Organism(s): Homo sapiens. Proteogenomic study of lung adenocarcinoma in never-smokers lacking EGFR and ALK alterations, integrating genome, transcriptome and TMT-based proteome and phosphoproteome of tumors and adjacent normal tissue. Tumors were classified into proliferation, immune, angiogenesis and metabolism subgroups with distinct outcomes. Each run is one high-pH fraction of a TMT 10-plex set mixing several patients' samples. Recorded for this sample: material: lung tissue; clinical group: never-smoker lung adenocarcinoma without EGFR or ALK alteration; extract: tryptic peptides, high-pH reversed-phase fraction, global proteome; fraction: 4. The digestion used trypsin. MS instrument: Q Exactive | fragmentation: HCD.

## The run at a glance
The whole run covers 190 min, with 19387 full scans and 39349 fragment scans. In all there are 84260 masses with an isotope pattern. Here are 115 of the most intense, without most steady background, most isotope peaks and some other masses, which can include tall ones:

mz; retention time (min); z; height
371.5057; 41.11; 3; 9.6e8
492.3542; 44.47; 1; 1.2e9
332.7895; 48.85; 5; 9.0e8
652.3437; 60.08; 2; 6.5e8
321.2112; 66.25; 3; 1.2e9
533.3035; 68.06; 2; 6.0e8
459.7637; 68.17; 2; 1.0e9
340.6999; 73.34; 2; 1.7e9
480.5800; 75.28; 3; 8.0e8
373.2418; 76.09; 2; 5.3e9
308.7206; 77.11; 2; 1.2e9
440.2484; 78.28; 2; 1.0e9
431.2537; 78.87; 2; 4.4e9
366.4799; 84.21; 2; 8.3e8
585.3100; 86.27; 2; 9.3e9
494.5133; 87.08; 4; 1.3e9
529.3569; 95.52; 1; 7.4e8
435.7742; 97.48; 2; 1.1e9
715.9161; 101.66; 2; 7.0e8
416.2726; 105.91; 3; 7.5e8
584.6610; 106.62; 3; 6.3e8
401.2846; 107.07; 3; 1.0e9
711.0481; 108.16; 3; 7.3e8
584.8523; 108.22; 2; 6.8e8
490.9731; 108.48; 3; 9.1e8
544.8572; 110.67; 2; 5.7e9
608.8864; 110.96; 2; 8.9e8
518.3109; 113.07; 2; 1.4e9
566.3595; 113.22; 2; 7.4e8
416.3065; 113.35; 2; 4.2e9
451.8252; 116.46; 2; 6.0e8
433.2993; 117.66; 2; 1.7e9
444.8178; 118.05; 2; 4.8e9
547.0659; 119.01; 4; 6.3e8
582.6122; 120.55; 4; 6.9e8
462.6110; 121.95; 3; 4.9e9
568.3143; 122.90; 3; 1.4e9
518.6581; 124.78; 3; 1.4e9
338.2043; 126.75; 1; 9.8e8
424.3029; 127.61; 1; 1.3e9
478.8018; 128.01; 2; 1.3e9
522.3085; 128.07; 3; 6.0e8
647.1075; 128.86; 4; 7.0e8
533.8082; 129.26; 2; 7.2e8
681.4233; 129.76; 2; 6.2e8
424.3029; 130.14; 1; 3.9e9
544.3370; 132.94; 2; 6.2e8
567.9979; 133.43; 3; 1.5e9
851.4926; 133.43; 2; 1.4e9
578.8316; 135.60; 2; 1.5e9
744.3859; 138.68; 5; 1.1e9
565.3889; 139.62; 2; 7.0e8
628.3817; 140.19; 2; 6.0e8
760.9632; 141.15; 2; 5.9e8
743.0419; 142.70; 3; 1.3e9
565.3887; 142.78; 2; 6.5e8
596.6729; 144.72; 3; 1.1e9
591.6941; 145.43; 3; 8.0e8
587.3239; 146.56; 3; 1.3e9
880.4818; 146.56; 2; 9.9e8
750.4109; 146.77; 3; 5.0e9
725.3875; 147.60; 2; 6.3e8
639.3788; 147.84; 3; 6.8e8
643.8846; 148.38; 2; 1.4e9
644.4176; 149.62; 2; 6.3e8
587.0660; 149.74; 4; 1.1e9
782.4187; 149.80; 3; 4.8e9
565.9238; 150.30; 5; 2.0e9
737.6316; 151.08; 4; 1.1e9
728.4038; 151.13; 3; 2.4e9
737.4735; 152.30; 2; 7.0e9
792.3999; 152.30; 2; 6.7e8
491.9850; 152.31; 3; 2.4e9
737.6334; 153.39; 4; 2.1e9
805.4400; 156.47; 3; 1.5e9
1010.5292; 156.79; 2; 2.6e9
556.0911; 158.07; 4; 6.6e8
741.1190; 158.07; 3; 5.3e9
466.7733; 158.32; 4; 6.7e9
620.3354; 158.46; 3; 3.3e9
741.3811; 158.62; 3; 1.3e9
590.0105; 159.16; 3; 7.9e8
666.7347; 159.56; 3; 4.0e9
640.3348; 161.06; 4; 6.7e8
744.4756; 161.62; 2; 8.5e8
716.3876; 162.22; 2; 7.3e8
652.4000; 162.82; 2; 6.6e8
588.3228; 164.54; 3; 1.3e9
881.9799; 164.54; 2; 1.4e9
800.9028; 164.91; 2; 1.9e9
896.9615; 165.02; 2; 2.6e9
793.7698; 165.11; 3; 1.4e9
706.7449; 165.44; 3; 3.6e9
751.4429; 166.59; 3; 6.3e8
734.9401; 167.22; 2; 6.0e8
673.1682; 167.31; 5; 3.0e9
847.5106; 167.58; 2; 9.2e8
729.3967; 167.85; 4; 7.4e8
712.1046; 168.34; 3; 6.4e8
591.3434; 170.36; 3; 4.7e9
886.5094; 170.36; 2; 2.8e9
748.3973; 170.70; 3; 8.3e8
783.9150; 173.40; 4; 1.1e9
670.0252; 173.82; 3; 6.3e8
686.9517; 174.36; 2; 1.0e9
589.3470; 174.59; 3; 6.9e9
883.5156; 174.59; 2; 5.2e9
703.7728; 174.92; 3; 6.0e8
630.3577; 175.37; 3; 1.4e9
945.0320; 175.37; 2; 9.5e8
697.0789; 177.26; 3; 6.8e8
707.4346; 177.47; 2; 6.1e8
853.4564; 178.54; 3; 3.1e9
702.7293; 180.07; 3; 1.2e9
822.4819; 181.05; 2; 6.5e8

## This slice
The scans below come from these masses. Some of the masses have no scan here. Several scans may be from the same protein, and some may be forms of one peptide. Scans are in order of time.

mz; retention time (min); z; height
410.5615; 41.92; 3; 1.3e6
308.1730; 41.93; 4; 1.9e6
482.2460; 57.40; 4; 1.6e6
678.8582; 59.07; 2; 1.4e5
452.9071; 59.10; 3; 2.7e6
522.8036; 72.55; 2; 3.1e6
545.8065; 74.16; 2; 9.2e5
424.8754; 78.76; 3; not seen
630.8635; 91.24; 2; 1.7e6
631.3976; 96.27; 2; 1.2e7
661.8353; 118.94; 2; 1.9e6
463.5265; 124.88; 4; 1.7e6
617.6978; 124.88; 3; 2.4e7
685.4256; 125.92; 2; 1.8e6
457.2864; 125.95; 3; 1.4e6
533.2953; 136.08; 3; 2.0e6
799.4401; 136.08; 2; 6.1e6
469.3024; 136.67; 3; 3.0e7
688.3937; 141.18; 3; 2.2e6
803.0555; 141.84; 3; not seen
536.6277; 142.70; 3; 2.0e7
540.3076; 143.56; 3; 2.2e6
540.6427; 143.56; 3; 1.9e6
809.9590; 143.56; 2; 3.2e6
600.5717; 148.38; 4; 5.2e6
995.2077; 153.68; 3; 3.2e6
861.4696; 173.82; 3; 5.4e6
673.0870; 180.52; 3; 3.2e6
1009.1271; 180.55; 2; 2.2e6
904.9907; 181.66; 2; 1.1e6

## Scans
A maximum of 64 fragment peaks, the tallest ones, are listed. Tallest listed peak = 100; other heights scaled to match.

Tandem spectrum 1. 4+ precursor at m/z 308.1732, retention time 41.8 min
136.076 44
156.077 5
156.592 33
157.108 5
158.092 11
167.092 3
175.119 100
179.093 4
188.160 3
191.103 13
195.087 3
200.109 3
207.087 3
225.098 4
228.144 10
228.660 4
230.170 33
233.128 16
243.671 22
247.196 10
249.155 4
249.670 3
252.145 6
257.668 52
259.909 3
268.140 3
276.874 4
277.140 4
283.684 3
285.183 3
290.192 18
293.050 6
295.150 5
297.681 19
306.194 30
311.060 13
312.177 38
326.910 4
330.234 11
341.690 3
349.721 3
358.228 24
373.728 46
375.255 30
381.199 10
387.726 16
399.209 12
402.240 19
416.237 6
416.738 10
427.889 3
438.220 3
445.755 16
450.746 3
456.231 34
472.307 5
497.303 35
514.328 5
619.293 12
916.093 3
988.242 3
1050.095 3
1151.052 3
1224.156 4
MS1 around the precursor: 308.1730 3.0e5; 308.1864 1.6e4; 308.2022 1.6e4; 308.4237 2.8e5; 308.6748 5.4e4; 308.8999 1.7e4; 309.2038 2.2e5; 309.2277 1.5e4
Potential peptides:
1) [+229.1629]-QRPYGSHR (0.99)
Ions assigned: 175.119 y1; 257.668 b2^2; 136.076 Y immonium; 312.177 y2; 497.303 b2-NH3; 456.231 y4; 230.170 whole tag; 156.592 y2^2; 306.194 b3^2; 358.228 b1; 297.681 b3-NH3^2; 387.726 b4^2; 191.103 y3-H2O^2; 399.209 y3; 619.293 y5; 330.234 a1; 158.092 y1-NH3; 381.199 y3-H2O; 416.237 b5^2; 157.108 y1-H2O; 295.150 y2-NH3; 514.328 b2; 225.098 int. SH; 249.155 b2-NH3^2; 450.746 b6-H2O^2; 207.087 int. SH-H2O; 438.220 y4-H2O; 200.109 y3^2

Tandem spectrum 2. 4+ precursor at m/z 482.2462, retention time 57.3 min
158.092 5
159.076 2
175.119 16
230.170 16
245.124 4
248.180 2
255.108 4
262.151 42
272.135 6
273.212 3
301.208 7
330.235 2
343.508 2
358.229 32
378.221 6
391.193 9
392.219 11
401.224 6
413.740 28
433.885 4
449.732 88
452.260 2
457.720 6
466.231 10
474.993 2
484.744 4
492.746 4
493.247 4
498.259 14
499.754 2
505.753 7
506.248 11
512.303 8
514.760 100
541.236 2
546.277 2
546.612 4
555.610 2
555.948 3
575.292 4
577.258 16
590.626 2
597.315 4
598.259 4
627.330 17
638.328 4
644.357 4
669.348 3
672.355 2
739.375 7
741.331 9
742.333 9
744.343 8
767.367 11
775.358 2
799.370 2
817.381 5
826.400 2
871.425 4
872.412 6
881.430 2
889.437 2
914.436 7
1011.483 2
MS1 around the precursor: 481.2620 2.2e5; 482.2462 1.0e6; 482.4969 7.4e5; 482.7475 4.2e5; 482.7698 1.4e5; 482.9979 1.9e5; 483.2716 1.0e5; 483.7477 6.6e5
Potential peptides:
1) [+229.1629]-AGPGDRDPPTRGEESR (0.99)
Ions assigned: 514.760 y9^2; 449.732 b7^2; 262.151 y2; 358.229 b2; 627.330 b5; 175.119 y1; 577.258 y5; 230.170 whole tag; 498.259 b8^2; 506.248 y9-NH3^2; 392.219 b6^2; 466.231 y8^2; 391.193 y3; 512.303 b4; 301.208 b1; 914.436 y8-NH3; 505.753 y9-H2O^2; 272.135 int. DR; 457.720 y8-NH3^2; 817.381 y7-NH3; 158.092 y1-NH3; 597.315 b10^2; 245.124 y6^3; 433.885 y11^3; 638.328 int. PPTRGE; 273.212 a1; 555.948 b14^3 13C; 555.610 b14^3; 330.235 a2; 881.430 b7-NH3; 452.260 int. PPTR; 1011.483 y9-NH3; 541.236 int. PGDRD; 343.508 y9^3

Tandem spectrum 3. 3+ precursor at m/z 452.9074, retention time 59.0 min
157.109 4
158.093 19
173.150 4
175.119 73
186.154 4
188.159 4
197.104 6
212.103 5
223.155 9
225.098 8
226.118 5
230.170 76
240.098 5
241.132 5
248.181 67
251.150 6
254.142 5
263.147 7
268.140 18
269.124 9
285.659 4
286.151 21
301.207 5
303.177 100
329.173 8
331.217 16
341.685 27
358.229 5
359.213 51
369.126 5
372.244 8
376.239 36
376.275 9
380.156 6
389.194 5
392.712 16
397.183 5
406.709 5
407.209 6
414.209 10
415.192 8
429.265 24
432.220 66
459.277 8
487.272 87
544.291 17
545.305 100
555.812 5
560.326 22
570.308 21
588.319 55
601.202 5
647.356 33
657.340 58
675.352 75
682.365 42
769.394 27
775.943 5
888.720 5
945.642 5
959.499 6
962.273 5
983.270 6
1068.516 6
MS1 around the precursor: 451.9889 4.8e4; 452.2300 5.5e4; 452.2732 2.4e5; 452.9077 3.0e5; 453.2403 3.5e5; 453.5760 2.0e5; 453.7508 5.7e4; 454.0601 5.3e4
Potential peptides:
1) [+229.1629]-EQTSHLEQR (0.99)
Ions assigned: 303.177 y2; 545.305 y4; 487.272 b2; 230.170 whole tag; 675.352 b4; 175.119 y1; 432.220 y3; 657.340 b4-H2O; 588.319 b3; 359.213 b1; 682.365 y5; 647.356 a4; 341.685 y5^2; 769.394 y6; 560.326 a3; 570.308 b3-H2O; 286.151 y2-NH3; 158.093 y1-NH3; 331.217 a1; 414.209 y3-H2O; 223.155 int. HL-CO; 459.277 a2; 415.192 y3-NH3; 225.098 int. SH; 197.104 int. SH-CO; 251.150 int. HL; 406.709 b5^2; 157.109 y1-H2O

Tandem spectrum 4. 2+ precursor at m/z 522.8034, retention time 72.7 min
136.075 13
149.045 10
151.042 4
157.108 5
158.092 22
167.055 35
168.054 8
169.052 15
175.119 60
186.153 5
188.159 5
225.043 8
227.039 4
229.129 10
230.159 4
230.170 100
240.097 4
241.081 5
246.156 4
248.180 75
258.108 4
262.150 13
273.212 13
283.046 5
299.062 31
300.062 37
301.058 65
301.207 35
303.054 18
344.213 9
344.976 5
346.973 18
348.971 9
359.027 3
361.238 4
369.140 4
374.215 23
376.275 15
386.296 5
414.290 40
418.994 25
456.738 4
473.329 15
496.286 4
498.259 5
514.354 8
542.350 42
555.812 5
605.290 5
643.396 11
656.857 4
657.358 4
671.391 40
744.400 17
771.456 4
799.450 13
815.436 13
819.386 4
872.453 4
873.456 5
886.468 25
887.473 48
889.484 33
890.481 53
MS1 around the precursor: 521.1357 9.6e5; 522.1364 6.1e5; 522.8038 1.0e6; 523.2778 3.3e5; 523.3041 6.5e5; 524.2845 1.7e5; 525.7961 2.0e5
Potential peptides:
1) [+229.1629]-ALQEQAR (0.99)
Ions assigned: 230.170 whole tag; 175.119 y1; 542.350 b3; 414.290 b2; 671.391 b4; 301.207 b1; 374.215 y3; 158.092 y1-NH3; 744.400 y6; 799.450 b5; 273.212 a1; 643.396 a4; 229.129 y2-NH3; 514.354 a3; 386.296 a2; 157.108 y1-H2O; 771.456 a5; 246.156 y2

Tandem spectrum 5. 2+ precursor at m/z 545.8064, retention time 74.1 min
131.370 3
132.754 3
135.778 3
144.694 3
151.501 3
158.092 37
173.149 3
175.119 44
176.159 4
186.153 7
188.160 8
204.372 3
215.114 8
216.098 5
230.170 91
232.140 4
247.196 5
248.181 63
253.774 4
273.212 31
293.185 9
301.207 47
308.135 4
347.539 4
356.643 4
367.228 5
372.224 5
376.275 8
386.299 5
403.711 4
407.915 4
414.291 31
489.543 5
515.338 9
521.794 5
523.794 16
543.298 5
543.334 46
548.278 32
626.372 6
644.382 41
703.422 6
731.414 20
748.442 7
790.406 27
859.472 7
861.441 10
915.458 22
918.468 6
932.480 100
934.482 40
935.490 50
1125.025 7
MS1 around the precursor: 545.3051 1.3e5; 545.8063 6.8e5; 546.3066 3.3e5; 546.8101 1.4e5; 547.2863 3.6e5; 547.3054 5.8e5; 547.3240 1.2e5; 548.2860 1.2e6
Potential peptides:
1) [+229.1629]-ALETSQGR (0.99)
Ions assigned: 230.170 whole tag; 301.207 b1; 543.334 b3; 175.119 y1; 644.382 b4; 158.092 y1-NH3; 548.278 y5; 273.212 a1; 414.291 b2; 790.406 y7; 731.414 b5; 515.338 a3; 215.114 y2-NH3; 859.472 b6; 626.372 b4-H2O; 703.422 a5; 216.098 int. SQ; 386.299 a2; 232.140 y2

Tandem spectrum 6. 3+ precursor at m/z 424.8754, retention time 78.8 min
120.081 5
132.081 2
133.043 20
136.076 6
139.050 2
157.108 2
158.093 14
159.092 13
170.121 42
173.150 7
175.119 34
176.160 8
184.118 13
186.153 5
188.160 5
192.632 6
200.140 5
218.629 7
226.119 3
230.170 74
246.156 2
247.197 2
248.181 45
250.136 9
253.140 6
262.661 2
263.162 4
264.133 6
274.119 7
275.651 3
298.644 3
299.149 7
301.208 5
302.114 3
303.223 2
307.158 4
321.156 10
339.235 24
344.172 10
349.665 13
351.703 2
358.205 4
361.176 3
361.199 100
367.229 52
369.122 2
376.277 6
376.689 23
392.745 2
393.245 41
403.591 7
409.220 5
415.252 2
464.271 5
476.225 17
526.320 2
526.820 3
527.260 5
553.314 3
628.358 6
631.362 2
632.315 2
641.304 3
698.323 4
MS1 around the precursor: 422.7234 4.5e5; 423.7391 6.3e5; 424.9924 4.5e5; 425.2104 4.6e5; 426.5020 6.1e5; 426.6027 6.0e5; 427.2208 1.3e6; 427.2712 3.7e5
Potential peptides:
1) [+229.1629]-HC[+57.0215]NGVDWR (0.99)
Ions assigned: 361.199 y2; 230.170 whole tag; 367.229 b1; 175.119 y1; 339.235 a1; 133.043 C(cam) immonium; 476.225 y3; 158.093 y1-NH3; 184.118 b1^2; 159.092 W immonium; 349.665 b4^2; 344.172 y2-NH3; 321.156 b3^2; 274.119 int. DW-CO; 264.133 b2^2; 527.260 b2; 698.323 b4; 302.114 int. DW; 641.304 b3; 632.315 y5; 157.108 y1-H2O

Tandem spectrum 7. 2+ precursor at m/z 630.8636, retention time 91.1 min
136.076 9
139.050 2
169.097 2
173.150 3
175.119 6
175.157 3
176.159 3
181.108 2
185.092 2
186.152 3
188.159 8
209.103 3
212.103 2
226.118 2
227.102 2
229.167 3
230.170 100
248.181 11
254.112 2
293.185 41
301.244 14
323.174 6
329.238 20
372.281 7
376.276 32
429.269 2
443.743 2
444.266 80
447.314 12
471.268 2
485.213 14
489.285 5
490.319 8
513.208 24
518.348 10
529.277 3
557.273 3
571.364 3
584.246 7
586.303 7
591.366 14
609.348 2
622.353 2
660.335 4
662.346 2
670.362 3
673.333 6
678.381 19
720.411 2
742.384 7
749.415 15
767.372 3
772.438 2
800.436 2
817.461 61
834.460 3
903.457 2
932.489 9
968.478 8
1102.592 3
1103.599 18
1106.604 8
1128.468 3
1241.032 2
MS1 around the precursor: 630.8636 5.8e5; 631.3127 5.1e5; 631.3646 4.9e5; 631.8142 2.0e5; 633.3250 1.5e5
Potential peptides:
1) [+229.1629]-VDPETNK[+229.1629] (0.99)
Ions assigned: 230.170 whole tag; 444.266 b2; 817.461 y5; 376.276 y1; 329.238 b1; 301.244 a1; 591.366 y3; 932.489 y6; 490.319 y2; 670.362 b4; 622.353 parent-NH3^2; 800.436 y5-NH3; 720.411 y4

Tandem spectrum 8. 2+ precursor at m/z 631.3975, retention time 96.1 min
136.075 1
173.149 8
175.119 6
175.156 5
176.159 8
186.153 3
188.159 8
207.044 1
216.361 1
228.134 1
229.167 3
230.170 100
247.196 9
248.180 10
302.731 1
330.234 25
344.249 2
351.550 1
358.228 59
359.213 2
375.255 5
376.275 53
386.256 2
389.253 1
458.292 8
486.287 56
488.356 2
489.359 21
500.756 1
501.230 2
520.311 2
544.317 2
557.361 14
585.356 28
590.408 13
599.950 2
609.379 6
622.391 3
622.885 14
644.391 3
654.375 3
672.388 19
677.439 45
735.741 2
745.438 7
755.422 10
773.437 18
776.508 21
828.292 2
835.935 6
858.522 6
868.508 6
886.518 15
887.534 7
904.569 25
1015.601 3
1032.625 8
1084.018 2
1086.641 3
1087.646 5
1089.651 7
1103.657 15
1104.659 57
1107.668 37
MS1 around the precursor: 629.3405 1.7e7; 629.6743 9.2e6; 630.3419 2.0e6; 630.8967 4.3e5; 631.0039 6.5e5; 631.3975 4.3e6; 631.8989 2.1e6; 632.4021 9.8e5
Potential peptides:
1) [+229.1629]-QQVSTLK[+229.1629] (0.99)
Ions assigned: 230.170 whole tag; 358.228 b1; 486.287 b2; 376.275 y1; 677.439 y4; 585.356 b3; 904.569 y6; 330.234 a1; 776.508 y5; 489.359 y2; 672.388 b4; 773.437 b5; 886.518 b6; 622.885 parent-NH3^2; 557.361 a3; 590.408 y3; 755.422 b5-H2O; 458.292 a2; 887.534 y6-NH3; 745.438 a5; 868.508 b6-H2O; 858.522 a6; 644.391 a4; 654.375 b4-H2O; 622.391 parent-H2O^2; 228.134 int. QV

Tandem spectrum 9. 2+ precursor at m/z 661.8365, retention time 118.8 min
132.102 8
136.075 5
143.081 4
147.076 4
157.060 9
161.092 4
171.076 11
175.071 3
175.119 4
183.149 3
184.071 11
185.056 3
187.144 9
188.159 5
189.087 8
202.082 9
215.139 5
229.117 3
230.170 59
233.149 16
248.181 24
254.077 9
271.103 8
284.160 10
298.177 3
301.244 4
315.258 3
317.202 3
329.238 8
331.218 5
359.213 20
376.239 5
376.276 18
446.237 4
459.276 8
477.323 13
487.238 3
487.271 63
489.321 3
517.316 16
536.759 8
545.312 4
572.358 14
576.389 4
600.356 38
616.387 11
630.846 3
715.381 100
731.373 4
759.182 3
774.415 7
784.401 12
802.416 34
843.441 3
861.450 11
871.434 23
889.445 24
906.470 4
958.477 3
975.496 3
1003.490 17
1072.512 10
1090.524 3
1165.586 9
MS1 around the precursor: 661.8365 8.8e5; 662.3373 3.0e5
Potential peptides:
1) [+229.1629]-EQLDSSNSTI (0.99)
Ions assigned: 715.381 b4; 487.271 b2; 230.170 whole tag; 600.356 b3; 802.416 b5; 889.445 b6; 871.434 b6-H2O; 359.213 b1; 1003.490 b7; 233.149 y2; 572.358 a3; 784.401 b5-H2O; 861.450 a6; 184.071 int. SN-H2O; 171.076 int. ST-H2O; 1072.512 b8-H2O; 157.060 int. SS-H2O; 202.082 int. SN; 459.276 a2; 132.102 y1; 189.087 int. ST; 774.415 a5; 331.218 a1; 215.139 y2-H2O; 161.092 int. ST-CO; 147.076 int. SS-CO; 1090.524 b8; 175.071 int. SS; 229.117 int. LD; 975.496 a7

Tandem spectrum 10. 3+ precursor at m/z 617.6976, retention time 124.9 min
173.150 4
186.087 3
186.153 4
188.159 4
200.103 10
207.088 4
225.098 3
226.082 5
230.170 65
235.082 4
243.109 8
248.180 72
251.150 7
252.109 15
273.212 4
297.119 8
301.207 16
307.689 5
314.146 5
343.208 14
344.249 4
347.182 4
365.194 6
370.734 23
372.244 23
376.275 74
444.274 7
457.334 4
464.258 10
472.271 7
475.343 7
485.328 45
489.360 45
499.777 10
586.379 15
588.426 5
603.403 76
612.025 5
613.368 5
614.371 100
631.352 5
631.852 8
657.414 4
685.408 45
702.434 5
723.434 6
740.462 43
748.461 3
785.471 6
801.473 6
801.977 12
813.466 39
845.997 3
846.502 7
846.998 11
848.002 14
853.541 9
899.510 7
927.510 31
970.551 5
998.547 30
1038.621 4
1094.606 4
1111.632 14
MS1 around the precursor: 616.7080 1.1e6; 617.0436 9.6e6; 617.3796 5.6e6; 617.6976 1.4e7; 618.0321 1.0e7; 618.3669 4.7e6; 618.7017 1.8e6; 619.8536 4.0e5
Potential peptides:
1) [+229.1629]-AALEAQNALHNIK[+229.1629] (0.99)
Ions assigned: 614.371 b4; 603.403 y3; 376.275 y1; 230.170 whole tag; 489.360 y2; 685.408 b5; 485.328 b3; 740.462 y4; 813.466 b6; 927.510 b7; 998.547 b8; 370.734 y4^2; 372.244 b2; 301.207 b1; 586.379 y3-NH3; 252.109 int. HN; 1111.632 b9; 200.103 int. AQ; 853.541 y5; 243.109 int. QN; 251.150 int. LH; 899.510 a7; 365.194 int. LHN; 723.434 y4-NH3; 785.471 a6; 612.025 parent-NH3^3; 314.146 int. AQN; 970.551 a8; 344.249 a2; 273.212 a1; 457.334 a3; 657.414 a5; 1038.621 y7; 1094.606 b9-NH3; 186.087 int. NA

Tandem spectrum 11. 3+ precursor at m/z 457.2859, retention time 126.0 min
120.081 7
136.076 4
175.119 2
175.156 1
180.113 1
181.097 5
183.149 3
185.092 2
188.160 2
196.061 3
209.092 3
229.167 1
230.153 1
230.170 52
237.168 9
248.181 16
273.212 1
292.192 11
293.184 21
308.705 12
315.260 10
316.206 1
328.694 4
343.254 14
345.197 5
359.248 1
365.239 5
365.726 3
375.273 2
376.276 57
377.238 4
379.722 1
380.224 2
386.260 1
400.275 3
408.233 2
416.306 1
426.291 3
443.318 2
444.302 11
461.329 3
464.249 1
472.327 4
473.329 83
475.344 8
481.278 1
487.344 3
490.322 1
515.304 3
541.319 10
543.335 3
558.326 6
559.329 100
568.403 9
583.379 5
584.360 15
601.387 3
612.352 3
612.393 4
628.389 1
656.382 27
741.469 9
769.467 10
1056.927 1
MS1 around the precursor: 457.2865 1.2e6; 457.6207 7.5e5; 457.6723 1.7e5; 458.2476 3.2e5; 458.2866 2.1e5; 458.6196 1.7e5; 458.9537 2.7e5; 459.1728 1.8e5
Potential peptides:
1) [+229.1629]-ITDPIQPK[+229.1629] (0.99)
Ions assigned: 559.329 b3; 473.329 y2; 376.276 y1; 230.170 whole tag; 656.382 b4; 584.360 y3-NH3; 343.254 b1; 444.302 b2; 769.467 b5; 541.319 b3-H2O; 315.260 a1; 741.469 a5; 237.168 y2^2; 583.379 y3-H2O; 426.291 b2-H2O; 601.387 y3; 416.306 a2; 359.248 y1-NH3; 628.389 a4

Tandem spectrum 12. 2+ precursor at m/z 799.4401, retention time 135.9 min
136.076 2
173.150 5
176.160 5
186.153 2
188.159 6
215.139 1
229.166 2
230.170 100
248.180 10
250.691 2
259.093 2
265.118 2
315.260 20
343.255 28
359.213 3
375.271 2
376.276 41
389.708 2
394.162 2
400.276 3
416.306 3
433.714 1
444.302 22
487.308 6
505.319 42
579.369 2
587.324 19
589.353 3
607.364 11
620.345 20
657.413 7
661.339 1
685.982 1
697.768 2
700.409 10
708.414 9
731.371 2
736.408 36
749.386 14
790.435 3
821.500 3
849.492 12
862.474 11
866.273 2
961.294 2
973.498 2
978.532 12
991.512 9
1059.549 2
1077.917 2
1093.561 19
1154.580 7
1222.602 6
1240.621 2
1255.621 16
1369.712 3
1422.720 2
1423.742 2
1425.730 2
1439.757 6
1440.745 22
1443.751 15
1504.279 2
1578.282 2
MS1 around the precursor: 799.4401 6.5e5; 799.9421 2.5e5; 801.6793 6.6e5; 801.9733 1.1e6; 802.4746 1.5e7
Potential peptides:
1) [+229.1629]-LTYEIEDEK[+229.1629] (0.99)
Ions assigned: 230.170 whole tag; 505.319 y2; 376.276 y1; 736.408 b4; 343.255 b1; 444.302 b2; 620.345 y3; 315.260 a1; 1093.561 b7; 1255.621 y8; 749.386 y4; 849.492 b5; 978.532 b6; 862.474 y5; 607.364 b3; 991.512 y6; 708.414 a4; 1154.580 y7; 487.308 y2-H2O; 1222.602 b8; 416.306 a2; 589.353 b3-H2O; 790.435 parent-H2O^2; 821.500 a5; 579.369 a3; 136.076 Y immonium; 394.162 int. TYE; 973.498 y6-H2O; 731.371 y4-H2O; 265.118 int. TY

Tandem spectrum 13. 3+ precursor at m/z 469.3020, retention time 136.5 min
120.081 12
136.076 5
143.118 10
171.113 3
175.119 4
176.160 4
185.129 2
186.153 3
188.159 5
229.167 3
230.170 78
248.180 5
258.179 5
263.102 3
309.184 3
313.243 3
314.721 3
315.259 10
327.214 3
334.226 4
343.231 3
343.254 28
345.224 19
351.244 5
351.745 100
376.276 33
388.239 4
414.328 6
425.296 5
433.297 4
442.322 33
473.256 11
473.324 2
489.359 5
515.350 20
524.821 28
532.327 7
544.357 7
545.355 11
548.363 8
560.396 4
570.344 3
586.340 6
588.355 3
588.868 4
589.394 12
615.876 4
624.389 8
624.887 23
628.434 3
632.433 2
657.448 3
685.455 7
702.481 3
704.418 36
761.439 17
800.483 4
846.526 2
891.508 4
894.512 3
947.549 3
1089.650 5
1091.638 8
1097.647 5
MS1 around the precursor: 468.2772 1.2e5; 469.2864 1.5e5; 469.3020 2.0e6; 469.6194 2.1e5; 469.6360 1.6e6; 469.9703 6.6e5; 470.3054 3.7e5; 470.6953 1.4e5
Potential peptides:
1) [+229.1629]-LVFDGLRK[+229.1629] (0.99)
Ions assigned: 351.745 y4^2; 230.170 whole tag; 704.418 b4; 442.322 b2; 376.276 y1; 343.254 b1; 515.350 y2-NH3; 761.439 b5; 120.081 F immonium; 589.394 b3; 143.118 int. GL-CO; 315.259 a1; 685.455 y4-NH3; 532.327 y7^2; 414.328 a2; 258.179 y2-NH3^2; 800.483 y5-NH3; 343.231 y4-NH3^2; 314.721 y3-NH3^2; 171.113 int. GL; 947.549 y6-NH3; 263.102 int. FD; 702.481 y4; 628.434 y3-NH3; 327.214 int. GLR

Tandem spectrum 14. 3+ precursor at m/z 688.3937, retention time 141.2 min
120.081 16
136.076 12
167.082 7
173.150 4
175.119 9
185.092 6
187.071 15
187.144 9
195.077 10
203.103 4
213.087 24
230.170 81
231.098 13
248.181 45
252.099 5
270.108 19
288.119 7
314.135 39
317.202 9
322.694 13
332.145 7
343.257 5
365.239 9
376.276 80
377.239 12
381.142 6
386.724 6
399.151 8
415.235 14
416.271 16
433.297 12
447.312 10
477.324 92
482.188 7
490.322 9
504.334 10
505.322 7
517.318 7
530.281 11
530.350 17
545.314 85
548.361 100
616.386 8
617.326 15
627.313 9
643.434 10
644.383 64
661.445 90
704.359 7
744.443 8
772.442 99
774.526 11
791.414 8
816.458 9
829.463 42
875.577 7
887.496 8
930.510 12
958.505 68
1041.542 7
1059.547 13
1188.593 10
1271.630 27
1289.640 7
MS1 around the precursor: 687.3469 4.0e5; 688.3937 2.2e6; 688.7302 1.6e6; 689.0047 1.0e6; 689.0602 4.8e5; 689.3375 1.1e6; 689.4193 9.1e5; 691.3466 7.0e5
Potential peptides:
1) [+229.1629]-SVEVQGETETIIATK[+229.1629] (0.99)
Ions assigned: 548.361 y3; 772.442 b5; 477.324 y2; 661.445 y4; 545.314 b3; 230.170 whole tag; 376.276 y1; 958.505 b7; 644.383 b4; 829.463 b6; 314.135 int. TET-H2O; 1271.630 b10-H2O; 213.087 int. ET-H2O; 270.108 int. GET-H2O; 530.350 y3-H2O; 416.271 b2; 187.071 int. GE; 231.098 int. ET; 1059.547 b8; 930.510 a7; 774.526 y5; 643.434 y4-H2O; 1188.593 b9; 317.202 b1; 744.443 a5; 616.386 a4; 1041.542 b8-H2O; 875.577 y6; 288.119 int. GET; 332.145 int. TET; 1289.640 b10; 517.318 a3; 203.103 int. ET-CO

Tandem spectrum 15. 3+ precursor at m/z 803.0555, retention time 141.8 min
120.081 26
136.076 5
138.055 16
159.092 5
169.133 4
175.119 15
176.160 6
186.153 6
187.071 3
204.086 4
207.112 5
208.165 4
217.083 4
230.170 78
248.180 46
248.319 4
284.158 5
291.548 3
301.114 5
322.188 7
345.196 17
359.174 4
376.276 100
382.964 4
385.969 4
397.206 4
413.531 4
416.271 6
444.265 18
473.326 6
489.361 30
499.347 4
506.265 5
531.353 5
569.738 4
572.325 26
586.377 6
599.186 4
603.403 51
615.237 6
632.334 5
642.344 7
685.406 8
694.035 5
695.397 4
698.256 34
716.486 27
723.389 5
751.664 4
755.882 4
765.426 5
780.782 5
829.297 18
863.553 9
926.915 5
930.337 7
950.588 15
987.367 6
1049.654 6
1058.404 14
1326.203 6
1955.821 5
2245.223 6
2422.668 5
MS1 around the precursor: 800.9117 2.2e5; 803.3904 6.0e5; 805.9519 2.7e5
Potential peptides:
1) C[+57.0215]EHDGVMTGANGEVSFINIK[+229.1629] (0.99)
Ions assigned: 376.276 y1; 230.170 whole tag; 603.403 y3; 698.256 b6; 489.361 y2; 716.486 y4; 120.081 F immonium; 829.297 b7; 950.588 y6; 1058.404 b10; 863.553 y5; 930.337 b8; 1049.654 y7; 586.377 y3-NH3; 987.367 b9; 615.237 b12^2; 301.114 int. NGE; 599.186 b5; 187.071 int. GE

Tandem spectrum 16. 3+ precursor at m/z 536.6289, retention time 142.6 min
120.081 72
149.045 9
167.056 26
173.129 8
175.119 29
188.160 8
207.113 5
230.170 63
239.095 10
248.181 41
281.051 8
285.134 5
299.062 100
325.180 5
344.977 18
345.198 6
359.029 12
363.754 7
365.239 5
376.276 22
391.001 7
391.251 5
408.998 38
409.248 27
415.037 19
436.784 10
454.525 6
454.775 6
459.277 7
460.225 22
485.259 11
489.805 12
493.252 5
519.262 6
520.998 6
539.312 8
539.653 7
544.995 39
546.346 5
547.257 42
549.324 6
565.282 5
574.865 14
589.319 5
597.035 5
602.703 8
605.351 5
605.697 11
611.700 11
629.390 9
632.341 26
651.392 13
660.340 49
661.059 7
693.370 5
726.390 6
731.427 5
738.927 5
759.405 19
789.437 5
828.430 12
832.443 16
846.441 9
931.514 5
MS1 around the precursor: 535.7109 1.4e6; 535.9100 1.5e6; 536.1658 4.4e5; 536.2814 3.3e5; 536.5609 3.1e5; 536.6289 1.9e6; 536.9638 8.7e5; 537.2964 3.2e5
Potential peptides:
1) [+229.1629]-DDSLVSIFGNRR (0.99)
Ions assigned: 120.081 F immonium; 230.170 whole tag; 660.340 b4; 547.257 b3; 175.119 y1; 632.341 y11^2; 460.225 b2; 759.405 b5; 832.443 y7-NH3; 828.430 b6-H2O; 485.259 y4-NH3; 846.441 b6; 519.262 a3; 345.198 b1; 325.180 y5^2; 931.514 y8-NH3

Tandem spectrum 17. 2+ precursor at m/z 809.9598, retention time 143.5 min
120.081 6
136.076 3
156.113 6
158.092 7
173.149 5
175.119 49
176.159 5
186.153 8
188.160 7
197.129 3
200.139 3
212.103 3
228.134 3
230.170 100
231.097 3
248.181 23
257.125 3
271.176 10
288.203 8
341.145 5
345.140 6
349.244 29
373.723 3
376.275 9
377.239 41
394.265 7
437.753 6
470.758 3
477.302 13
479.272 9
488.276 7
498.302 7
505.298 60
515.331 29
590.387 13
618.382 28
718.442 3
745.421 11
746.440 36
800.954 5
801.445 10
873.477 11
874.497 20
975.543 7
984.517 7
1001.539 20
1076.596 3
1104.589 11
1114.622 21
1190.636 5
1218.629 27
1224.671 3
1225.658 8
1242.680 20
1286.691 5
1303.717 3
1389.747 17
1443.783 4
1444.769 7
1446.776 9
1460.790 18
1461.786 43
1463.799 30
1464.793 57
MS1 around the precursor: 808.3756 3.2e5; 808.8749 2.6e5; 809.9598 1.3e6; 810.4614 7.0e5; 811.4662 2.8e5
Potential peptides:
1) [+229.1629]-FQIQQTENIIR (0.99)
Ions assigned: 230.170 whole tag; 505.298 b2; 175.119 y1; 377.239 b1; 746.440 b4; 349.244 a1; 515.331 y4; 618.382 b3; 1218.629 b8; 1114.622 y9; 1001.539 y8; 1242.680 y10; 874.497 b5; 590.387 a3; 477.302 a2; 745.421 y6; 873.477 y7; 1104.589 b7; 271.176 y2-NH3; 801.445 parent-NH3^2; 1225.658 y10-NH3; 288.203 y2; 984.517 y8-NH3; 158.092 y1-NH3; 498.302 y4-NH3; 975.543 b6; 345.140 int. TEN; 120.081 F immonium; 1190.636 a8; 800.954 parent-H2O^2; 228.134 int. NI; 257.125 int. QQ; 200.139 int. NI-CO; 1076.596 a7; 718.442 a4; 231.097 int. TE; 1224.671 y10-H2O

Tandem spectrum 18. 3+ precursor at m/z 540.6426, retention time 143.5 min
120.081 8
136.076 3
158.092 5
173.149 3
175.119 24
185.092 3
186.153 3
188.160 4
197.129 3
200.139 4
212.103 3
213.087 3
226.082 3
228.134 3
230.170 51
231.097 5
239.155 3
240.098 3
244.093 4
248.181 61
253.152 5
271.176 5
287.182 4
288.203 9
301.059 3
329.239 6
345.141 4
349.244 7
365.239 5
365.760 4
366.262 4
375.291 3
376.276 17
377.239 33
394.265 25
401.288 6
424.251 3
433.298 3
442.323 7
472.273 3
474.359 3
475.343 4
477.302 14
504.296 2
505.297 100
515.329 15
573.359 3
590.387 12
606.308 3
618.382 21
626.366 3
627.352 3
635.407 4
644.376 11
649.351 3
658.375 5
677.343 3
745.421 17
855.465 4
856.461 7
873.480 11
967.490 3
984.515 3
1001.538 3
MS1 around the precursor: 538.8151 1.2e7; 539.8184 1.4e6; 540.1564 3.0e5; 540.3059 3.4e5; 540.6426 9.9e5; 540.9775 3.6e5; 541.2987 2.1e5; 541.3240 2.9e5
Potential peptides:
1) [+229.1629]-FQIQQTENIIR at M+1 (0.99)
Ions assigned: 505.297 b2; 230.170 whole tag; 377.239 b1; 175.119 y1; 618.382 b3; 745.421 y6; 515.329 y4; 477.302 a2; 590.387 a3; 873.480 y7; 644.376 y5; 288.203 y2; 120.081 F immonium; 349.244 a1; 856.461 y7-NH3; 401.288 y3; 271.176 y2-NH3; 231.097 int. TE; 158.092 y1-NH3; 855.465 y7-H2O; 345.141 int. TEN; 244.093 int. EN; 200.139 int. NI-CO; 626.366 y5-H2O; 984.515 y8-NH3; 1001.538 y8; 627.352 y5-NH3; 213.087 int. TE-H2O; 226.082 int. EN-H2O; 228.134 int. NI

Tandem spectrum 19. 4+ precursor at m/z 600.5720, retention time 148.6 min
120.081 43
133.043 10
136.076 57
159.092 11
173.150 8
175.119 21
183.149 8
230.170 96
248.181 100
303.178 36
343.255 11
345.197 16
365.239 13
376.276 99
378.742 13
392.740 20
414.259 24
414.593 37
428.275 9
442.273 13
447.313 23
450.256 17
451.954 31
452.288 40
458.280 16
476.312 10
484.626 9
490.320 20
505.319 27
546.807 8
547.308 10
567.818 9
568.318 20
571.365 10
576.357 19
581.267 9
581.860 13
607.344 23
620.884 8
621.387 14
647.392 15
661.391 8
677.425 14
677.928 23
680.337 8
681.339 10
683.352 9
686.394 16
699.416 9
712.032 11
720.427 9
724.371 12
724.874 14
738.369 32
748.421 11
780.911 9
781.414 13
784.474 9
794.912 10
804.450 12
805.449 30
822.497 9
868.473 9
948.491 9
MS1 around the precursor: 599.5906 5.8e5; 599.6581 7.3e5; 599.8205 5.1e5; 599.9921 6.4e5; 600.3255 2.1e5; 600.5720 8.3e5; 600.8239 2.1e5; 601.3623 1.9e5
Potential peptides:
1) [+229.1629]-DLIDFDDRQQIYAAEK[+229.1629] at M+1 (0.99)
Ions assigned: 376.276 y1; 230.170 whole tag; 136.076 Y immonium; 120.081 F immonium; 738.369 b10^2; 505.319 y2; 576.357 y3; 686.394 b4; 458.280 b2; 345.197 b1; 647.392 y4; 794.912 b11^2; 571.365 b3; 948.491 b6

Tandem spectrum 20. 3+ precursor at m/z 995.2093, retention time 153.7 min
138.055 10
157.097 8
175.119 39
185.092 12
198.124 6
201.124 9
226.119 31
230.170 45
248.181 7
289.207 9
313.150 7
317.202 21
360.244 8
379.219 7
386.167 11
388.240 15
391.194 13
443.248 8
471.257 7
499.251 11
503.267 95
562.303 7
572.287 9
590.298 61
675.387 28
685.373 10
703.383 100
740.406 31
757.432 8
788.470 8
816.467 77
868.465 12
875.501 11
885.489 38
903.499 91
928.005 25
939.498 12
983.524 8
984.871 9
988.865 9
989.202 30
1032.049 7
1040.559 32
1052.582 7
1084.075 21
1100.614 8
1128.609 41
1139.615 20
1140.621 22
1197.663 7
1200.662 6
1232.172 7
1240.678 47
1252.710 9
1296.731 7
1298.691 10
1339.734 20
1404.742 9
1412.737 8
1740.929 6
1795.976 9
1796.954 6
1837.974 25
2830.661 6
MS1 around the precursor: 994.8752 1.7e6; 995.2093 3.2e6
Potential peptides:
1) [+229.1629]-SADSLLSPQPSSNLSLSLAQPLRSER at M+1 (0.90)
Ions assigned: 703.383 b5; 503.267 b3; 903.499 b7; 816.467 b6; 590.298 b4; 1240.678 y23^2; 230.170 whole tag; 1128.609 b9; 175.119 y1; 885.489 y7; 1040.559 y19^2; 226.119 int. PQ; 740.406 y6-NH3; 989.202 parent-NH3^3; 675.387 a5; 928.005 y17^2; 1837.974 y17-NH3; 1140.621 y21^2; 1084.075 y20^2; 317.202 b1; 1139.615 y10-NH3; 1339.734 y12-NH3; 388.240 b2; 391.194 y3; 868.465 y7-NH3; 939.498 y8-NH3; 185.092 int. SP; 875.501 a7; 499.251 int. PSSNL; 386.167 int. PSSN; 685.373 b5-H2O; 988.865 parent-H2O^3; 201.124 int. SL; 1252.710 y11-NH3; 572.287 b4-H2O; 289.207 a1; 1404.742 b25^2; 983.524 y18-NH3^2; 443.248 y7^2; 1100.614 a9; 788.470 a6; 157.097 int. SP-CO; 360.244 a2; 757.432 y6; 1052.582 y9-NH3; 379.219 y6^2; 313.150 int. SPQ; 562.303 a4; 1232.172 y23-NH3^2; 1032.049 y19-NH3^2; 198.124 int. PQ-CO; 1740.929 y16-NH3

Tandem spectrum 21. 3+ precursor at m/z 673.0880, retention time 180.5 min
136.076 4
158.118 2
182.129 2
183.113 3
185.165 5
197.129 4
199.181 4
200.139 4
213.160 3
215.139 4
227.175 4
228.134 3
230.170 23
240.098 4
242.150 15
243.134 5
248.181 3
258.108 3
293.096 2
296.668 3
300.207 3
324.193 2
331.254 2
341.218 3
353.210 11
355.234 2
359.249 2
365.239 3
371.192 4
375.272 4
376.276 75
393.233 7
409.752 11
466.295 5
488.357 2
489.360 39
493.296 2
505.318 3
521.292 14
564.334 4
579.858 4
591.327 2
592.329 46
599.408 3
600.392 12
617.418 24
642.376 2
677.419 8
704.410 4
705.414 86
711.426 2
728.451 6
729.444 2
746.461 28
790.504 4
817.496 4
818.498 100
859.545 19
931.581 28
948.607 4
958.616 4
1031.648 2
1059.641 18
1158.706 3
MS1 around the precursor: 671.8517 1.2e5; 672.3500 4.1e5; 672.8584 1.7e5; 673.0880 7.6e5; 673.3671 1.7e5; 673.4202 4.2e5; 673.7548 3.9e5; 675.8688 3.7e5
Potential peptides:
1) [+229.1629]-YQALLLQVLEQIK[+229.1629] (0.99)
Ions assigned: 818.498 b5; 705.414 b4; 376.276 y1; 592.329 b3; 489.360 y2; 746.461 y4; 931.581 b6; 617.418 y3; 230.170 whole tag; 859.545 y5; 1059.641 b7; 242.150 int. LQ; 521.292 b2; 677.419 a4; 393.233 b1; 728.451 y4-H2O; 243.134 int. LE; 185.165 int. VL-CO; 958.616 y6; 564.334 a3; 790.504 a5; 199.181 int. LL-CO; 136.076 Y immonium; 240.098 int. EQ-H2O; 227.175 int. LL; 215.139 int. LE-CO; 200.139 int. QV-CO; 371.192 int. LEQ; 228.134 int. QV; 1158.706 b8; 365.239 a1; 599.408 y3-H2O; 213.160 int. VL; 258.108 int. EQ; 341.218 int. LQV; 355.234 int. LLQ; 1031.648 a7; 359.249 y1-NH3; 493.296 a2

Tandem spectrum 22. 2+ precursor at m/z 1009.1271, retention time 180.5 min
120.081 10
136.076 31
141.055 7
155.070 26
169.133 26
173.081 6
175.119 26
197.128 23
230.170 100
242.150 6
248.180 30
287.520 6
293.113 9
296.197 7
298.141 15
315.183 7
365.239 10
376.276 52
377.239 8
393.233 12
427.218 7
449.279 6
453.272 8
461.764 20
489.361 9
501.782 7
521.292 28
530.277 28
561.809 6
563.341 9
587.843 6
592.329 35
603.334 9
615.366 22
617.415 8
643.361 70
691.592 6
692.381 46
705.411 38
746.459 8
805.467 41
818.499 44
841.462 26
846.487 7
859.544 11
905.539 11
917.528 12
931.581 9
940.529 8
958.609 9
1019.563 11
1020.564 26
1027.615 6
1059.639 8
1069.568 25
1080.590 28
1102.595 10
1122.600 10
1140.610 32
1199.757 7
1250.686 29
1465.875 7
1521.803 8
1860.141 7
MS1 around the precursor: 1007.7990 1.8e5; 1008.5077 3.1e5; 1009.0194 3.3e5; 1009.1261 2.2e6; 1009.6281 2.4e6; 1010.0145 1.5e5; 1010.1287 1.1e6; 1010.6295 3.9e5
The same neutral mass as scan 21, at another charge and at about the same time. The peaks in common include that scan's b6, b7, y1, y2, y3, y4, y5 and y6.
Potential peptides:
1) [+229.1629]-YQALLLQVLEQIK[+229.1629] (0.99)
Ions assigned: 230.170 whole tag; 376.276 y1; 818.499 b5; 705.411 b4; 592.329 b3; 136.076 Y immonium; 521.292 b2; 393.233 b1; 859.544 y5; 365.239 a1; 931.581 b6; 958.609 y6; 489.361 y2; 1059.639 b7; 746.459 y4; 617.415 y3; 1199.757 y8

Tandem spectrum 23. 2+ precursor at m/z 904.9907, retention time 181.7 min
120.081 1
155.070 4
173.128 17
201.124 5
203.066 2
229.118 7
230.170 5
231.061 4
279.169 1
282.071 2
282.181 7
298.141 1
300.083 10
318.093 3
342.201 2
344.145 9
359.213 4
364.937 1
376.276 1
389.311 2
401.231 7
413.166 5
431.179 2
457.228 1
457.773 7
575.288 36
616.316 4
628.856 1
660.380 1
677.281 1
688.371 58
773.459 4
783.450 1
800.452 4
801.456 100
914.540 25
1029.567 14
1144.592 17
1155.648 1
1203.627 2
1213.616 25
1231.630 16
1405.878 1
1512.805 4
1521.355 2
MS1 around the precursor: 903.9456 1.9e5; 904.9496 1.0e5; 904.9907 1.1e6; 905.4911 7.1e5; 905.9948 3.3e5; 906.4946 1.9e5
Potential peptides:
1) [+229.1629]-ETDLLLDDSLVSIF (0.99)
Ions assigned: 801.456 b5; 688.371 b4; 575.288 b3; 1213.616 b9-H2O; 914.540 b6; 173.128 int. SL-CO; 1144.592 b8; 1231.630 b9; 1029.567 b7; 300.083 int. DDS-H2O; 344.145 int. LDD; 229.118 int. DL; 201.124 int. SL; 230.170 whole tag; 231.061 int. DD; 773.459 a5; 1512.805 b12-H2O; 359.213 b1; 318.093 int. DDS; 342.201 int. DLL; 203.066 int. DS; 1203.627 a9; 431.179 int. LDDS; 783.450 b5-H2O; 120.081 F immonium; 457.228 int. LLDD; 660.380 a4; 279.169 y2

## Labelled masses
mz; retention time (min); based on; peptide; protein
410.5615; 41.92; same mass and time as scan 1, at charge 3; [+229.1629]-QRPYGSHR; DSP
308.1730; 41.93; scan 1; [+229.1629]-QRPYGSHR; DSP
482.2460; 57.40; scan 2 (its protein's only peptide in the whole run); [+229.1629]-AGPGDRDPPTRGEESR; FXR2 (rests on one peptide)
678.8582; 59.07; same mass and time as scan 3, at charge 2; [+229.1629]-EQTSHLEQR; SYNE1
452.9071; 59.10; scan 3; [+229.1629]-EQTSHLEQR; SYNE1
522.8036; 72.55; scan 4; [+229.1629]-ALQEQAR; SYNE1
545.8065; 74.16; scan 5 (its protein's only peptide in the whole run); [+229.1629]-ALETSQGR; CROCC2 (rests on one peptide)
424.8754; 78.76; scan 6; [+229.1629]-HC[+57.0215]NGVDWR; EIF3D
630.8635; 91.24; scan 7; [+229.1629]-VDPETNK[+229.1629]; DSP (or a close relative)
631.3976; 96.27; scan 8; [+229.1629]-QQVSTLK[+229.1629]; USO1
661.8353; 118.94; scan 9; [+229.1629]-EQLDSSNSTI; USO1
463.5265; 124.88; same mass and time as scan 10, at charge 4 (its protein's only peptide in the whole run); [+229.1629]-AALEAQNALHNIK[+229.1629]; CELF2 (rests on one peptide)
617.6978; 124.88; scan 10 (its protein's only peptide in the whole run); [+229.1629]-AALEAQNALHNIK[+229.1629]; CELF2 (rests on one peptide)
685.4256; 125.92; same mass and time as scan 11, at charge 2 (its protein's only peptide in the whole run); [+229.1629]-ITDPIQPK[+229.1629]; ANO1 (rests on one peptide)
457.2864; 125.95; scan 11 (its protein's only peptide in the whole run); [+229.1629]-ITDPIQPK[+229.1629]; ANO1 (rests on one peptide)
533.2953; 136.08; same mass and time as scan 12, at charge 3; [+229.1629]-LTYEIEDEK[+229.1629]; DSP
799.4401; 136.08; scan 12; [+229.1629]-LTYEIEDEK[+229.1629]; DSP
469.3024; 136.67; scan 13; [+229.1629]-LVFDGLRK[+229.1629]; DSP
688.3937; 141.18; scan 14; [+229.1629]-SVEVQGETETIIATK[+229.1629]; USO1
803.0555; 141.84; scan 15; C[+57.0215]EHDGVMTGANGEVSFINIK[+229.1629]; EIF3D
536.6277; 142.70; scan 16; [+229.1629]-DDSLVSIFGNRR; PRDX5
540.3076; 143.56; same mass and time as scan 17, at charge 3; [+229.1629]-FQIQQTENIIR; SYNE1
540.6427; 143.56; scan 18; [+229.1629]-FQIQQTENIIR at M+1; SYNE1
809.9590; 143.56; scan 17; [+229.1629]-FQIQQTENIIR; SYNE1
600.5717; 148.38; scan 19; [+229.1629]-DLIDFDDRQQIYAAEK[+229.1629] at M+1; DSP
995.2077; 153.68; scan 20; [+229.1629]-SADSLLSPQPSSNLSLSLAQPLRSER at M+1; SYNE1
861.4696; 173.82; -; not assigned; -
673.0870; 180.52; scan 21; [+229.1629]-YQALLLQVLEQIK[+229.1629]; SYNE1
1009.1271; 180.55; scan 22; [+229.1629]-YQALLLQVLEQIK[+229.1629]; SYNE1
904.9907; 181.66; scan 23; [+229.1629]-ETDLLLDDSLVSIF; PRDX5

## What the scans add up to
- Scans 1, 7, 12, 13 and 19: 5 peptides of Desmoplakin (DSP, P15924). These scans cover residues 1114-1122, 1944-1951, 1966-1973, 2076-2091 and 2469-2475 of its 2871 residues. 1 of the peptides could also come from a close relative.
- Scans 3, 4, 17, 18, 20, 21 and 22: 5 peptides of Nesprin-1 (SYNE1, Q8NF91). These scans cover residues 3686-3698, 4081-4087, 4316-4324, 8244-8269 and 8347-8357 of its 8797 residues.
- Scans 6 and 15: 2 peptides of Eukaryotic translation initiation factor 3 subunit D (EIF3D, O15371). These scans cover residues 375-394 and 403-410 of its 548 residues.
- Scans 8, 9 and 14: 3 peptides of General vesicular transport factor p115 (USO1, O60763). These scans cover residues 671-677, 828-842 and 876-885 of its 962 residues.
- Scans 16 and 23: 2 peptides of Peroxiredoxin-5, mitochondrial (PRDX5, P30044). These scans cover residues 160-177 of its 214 residues.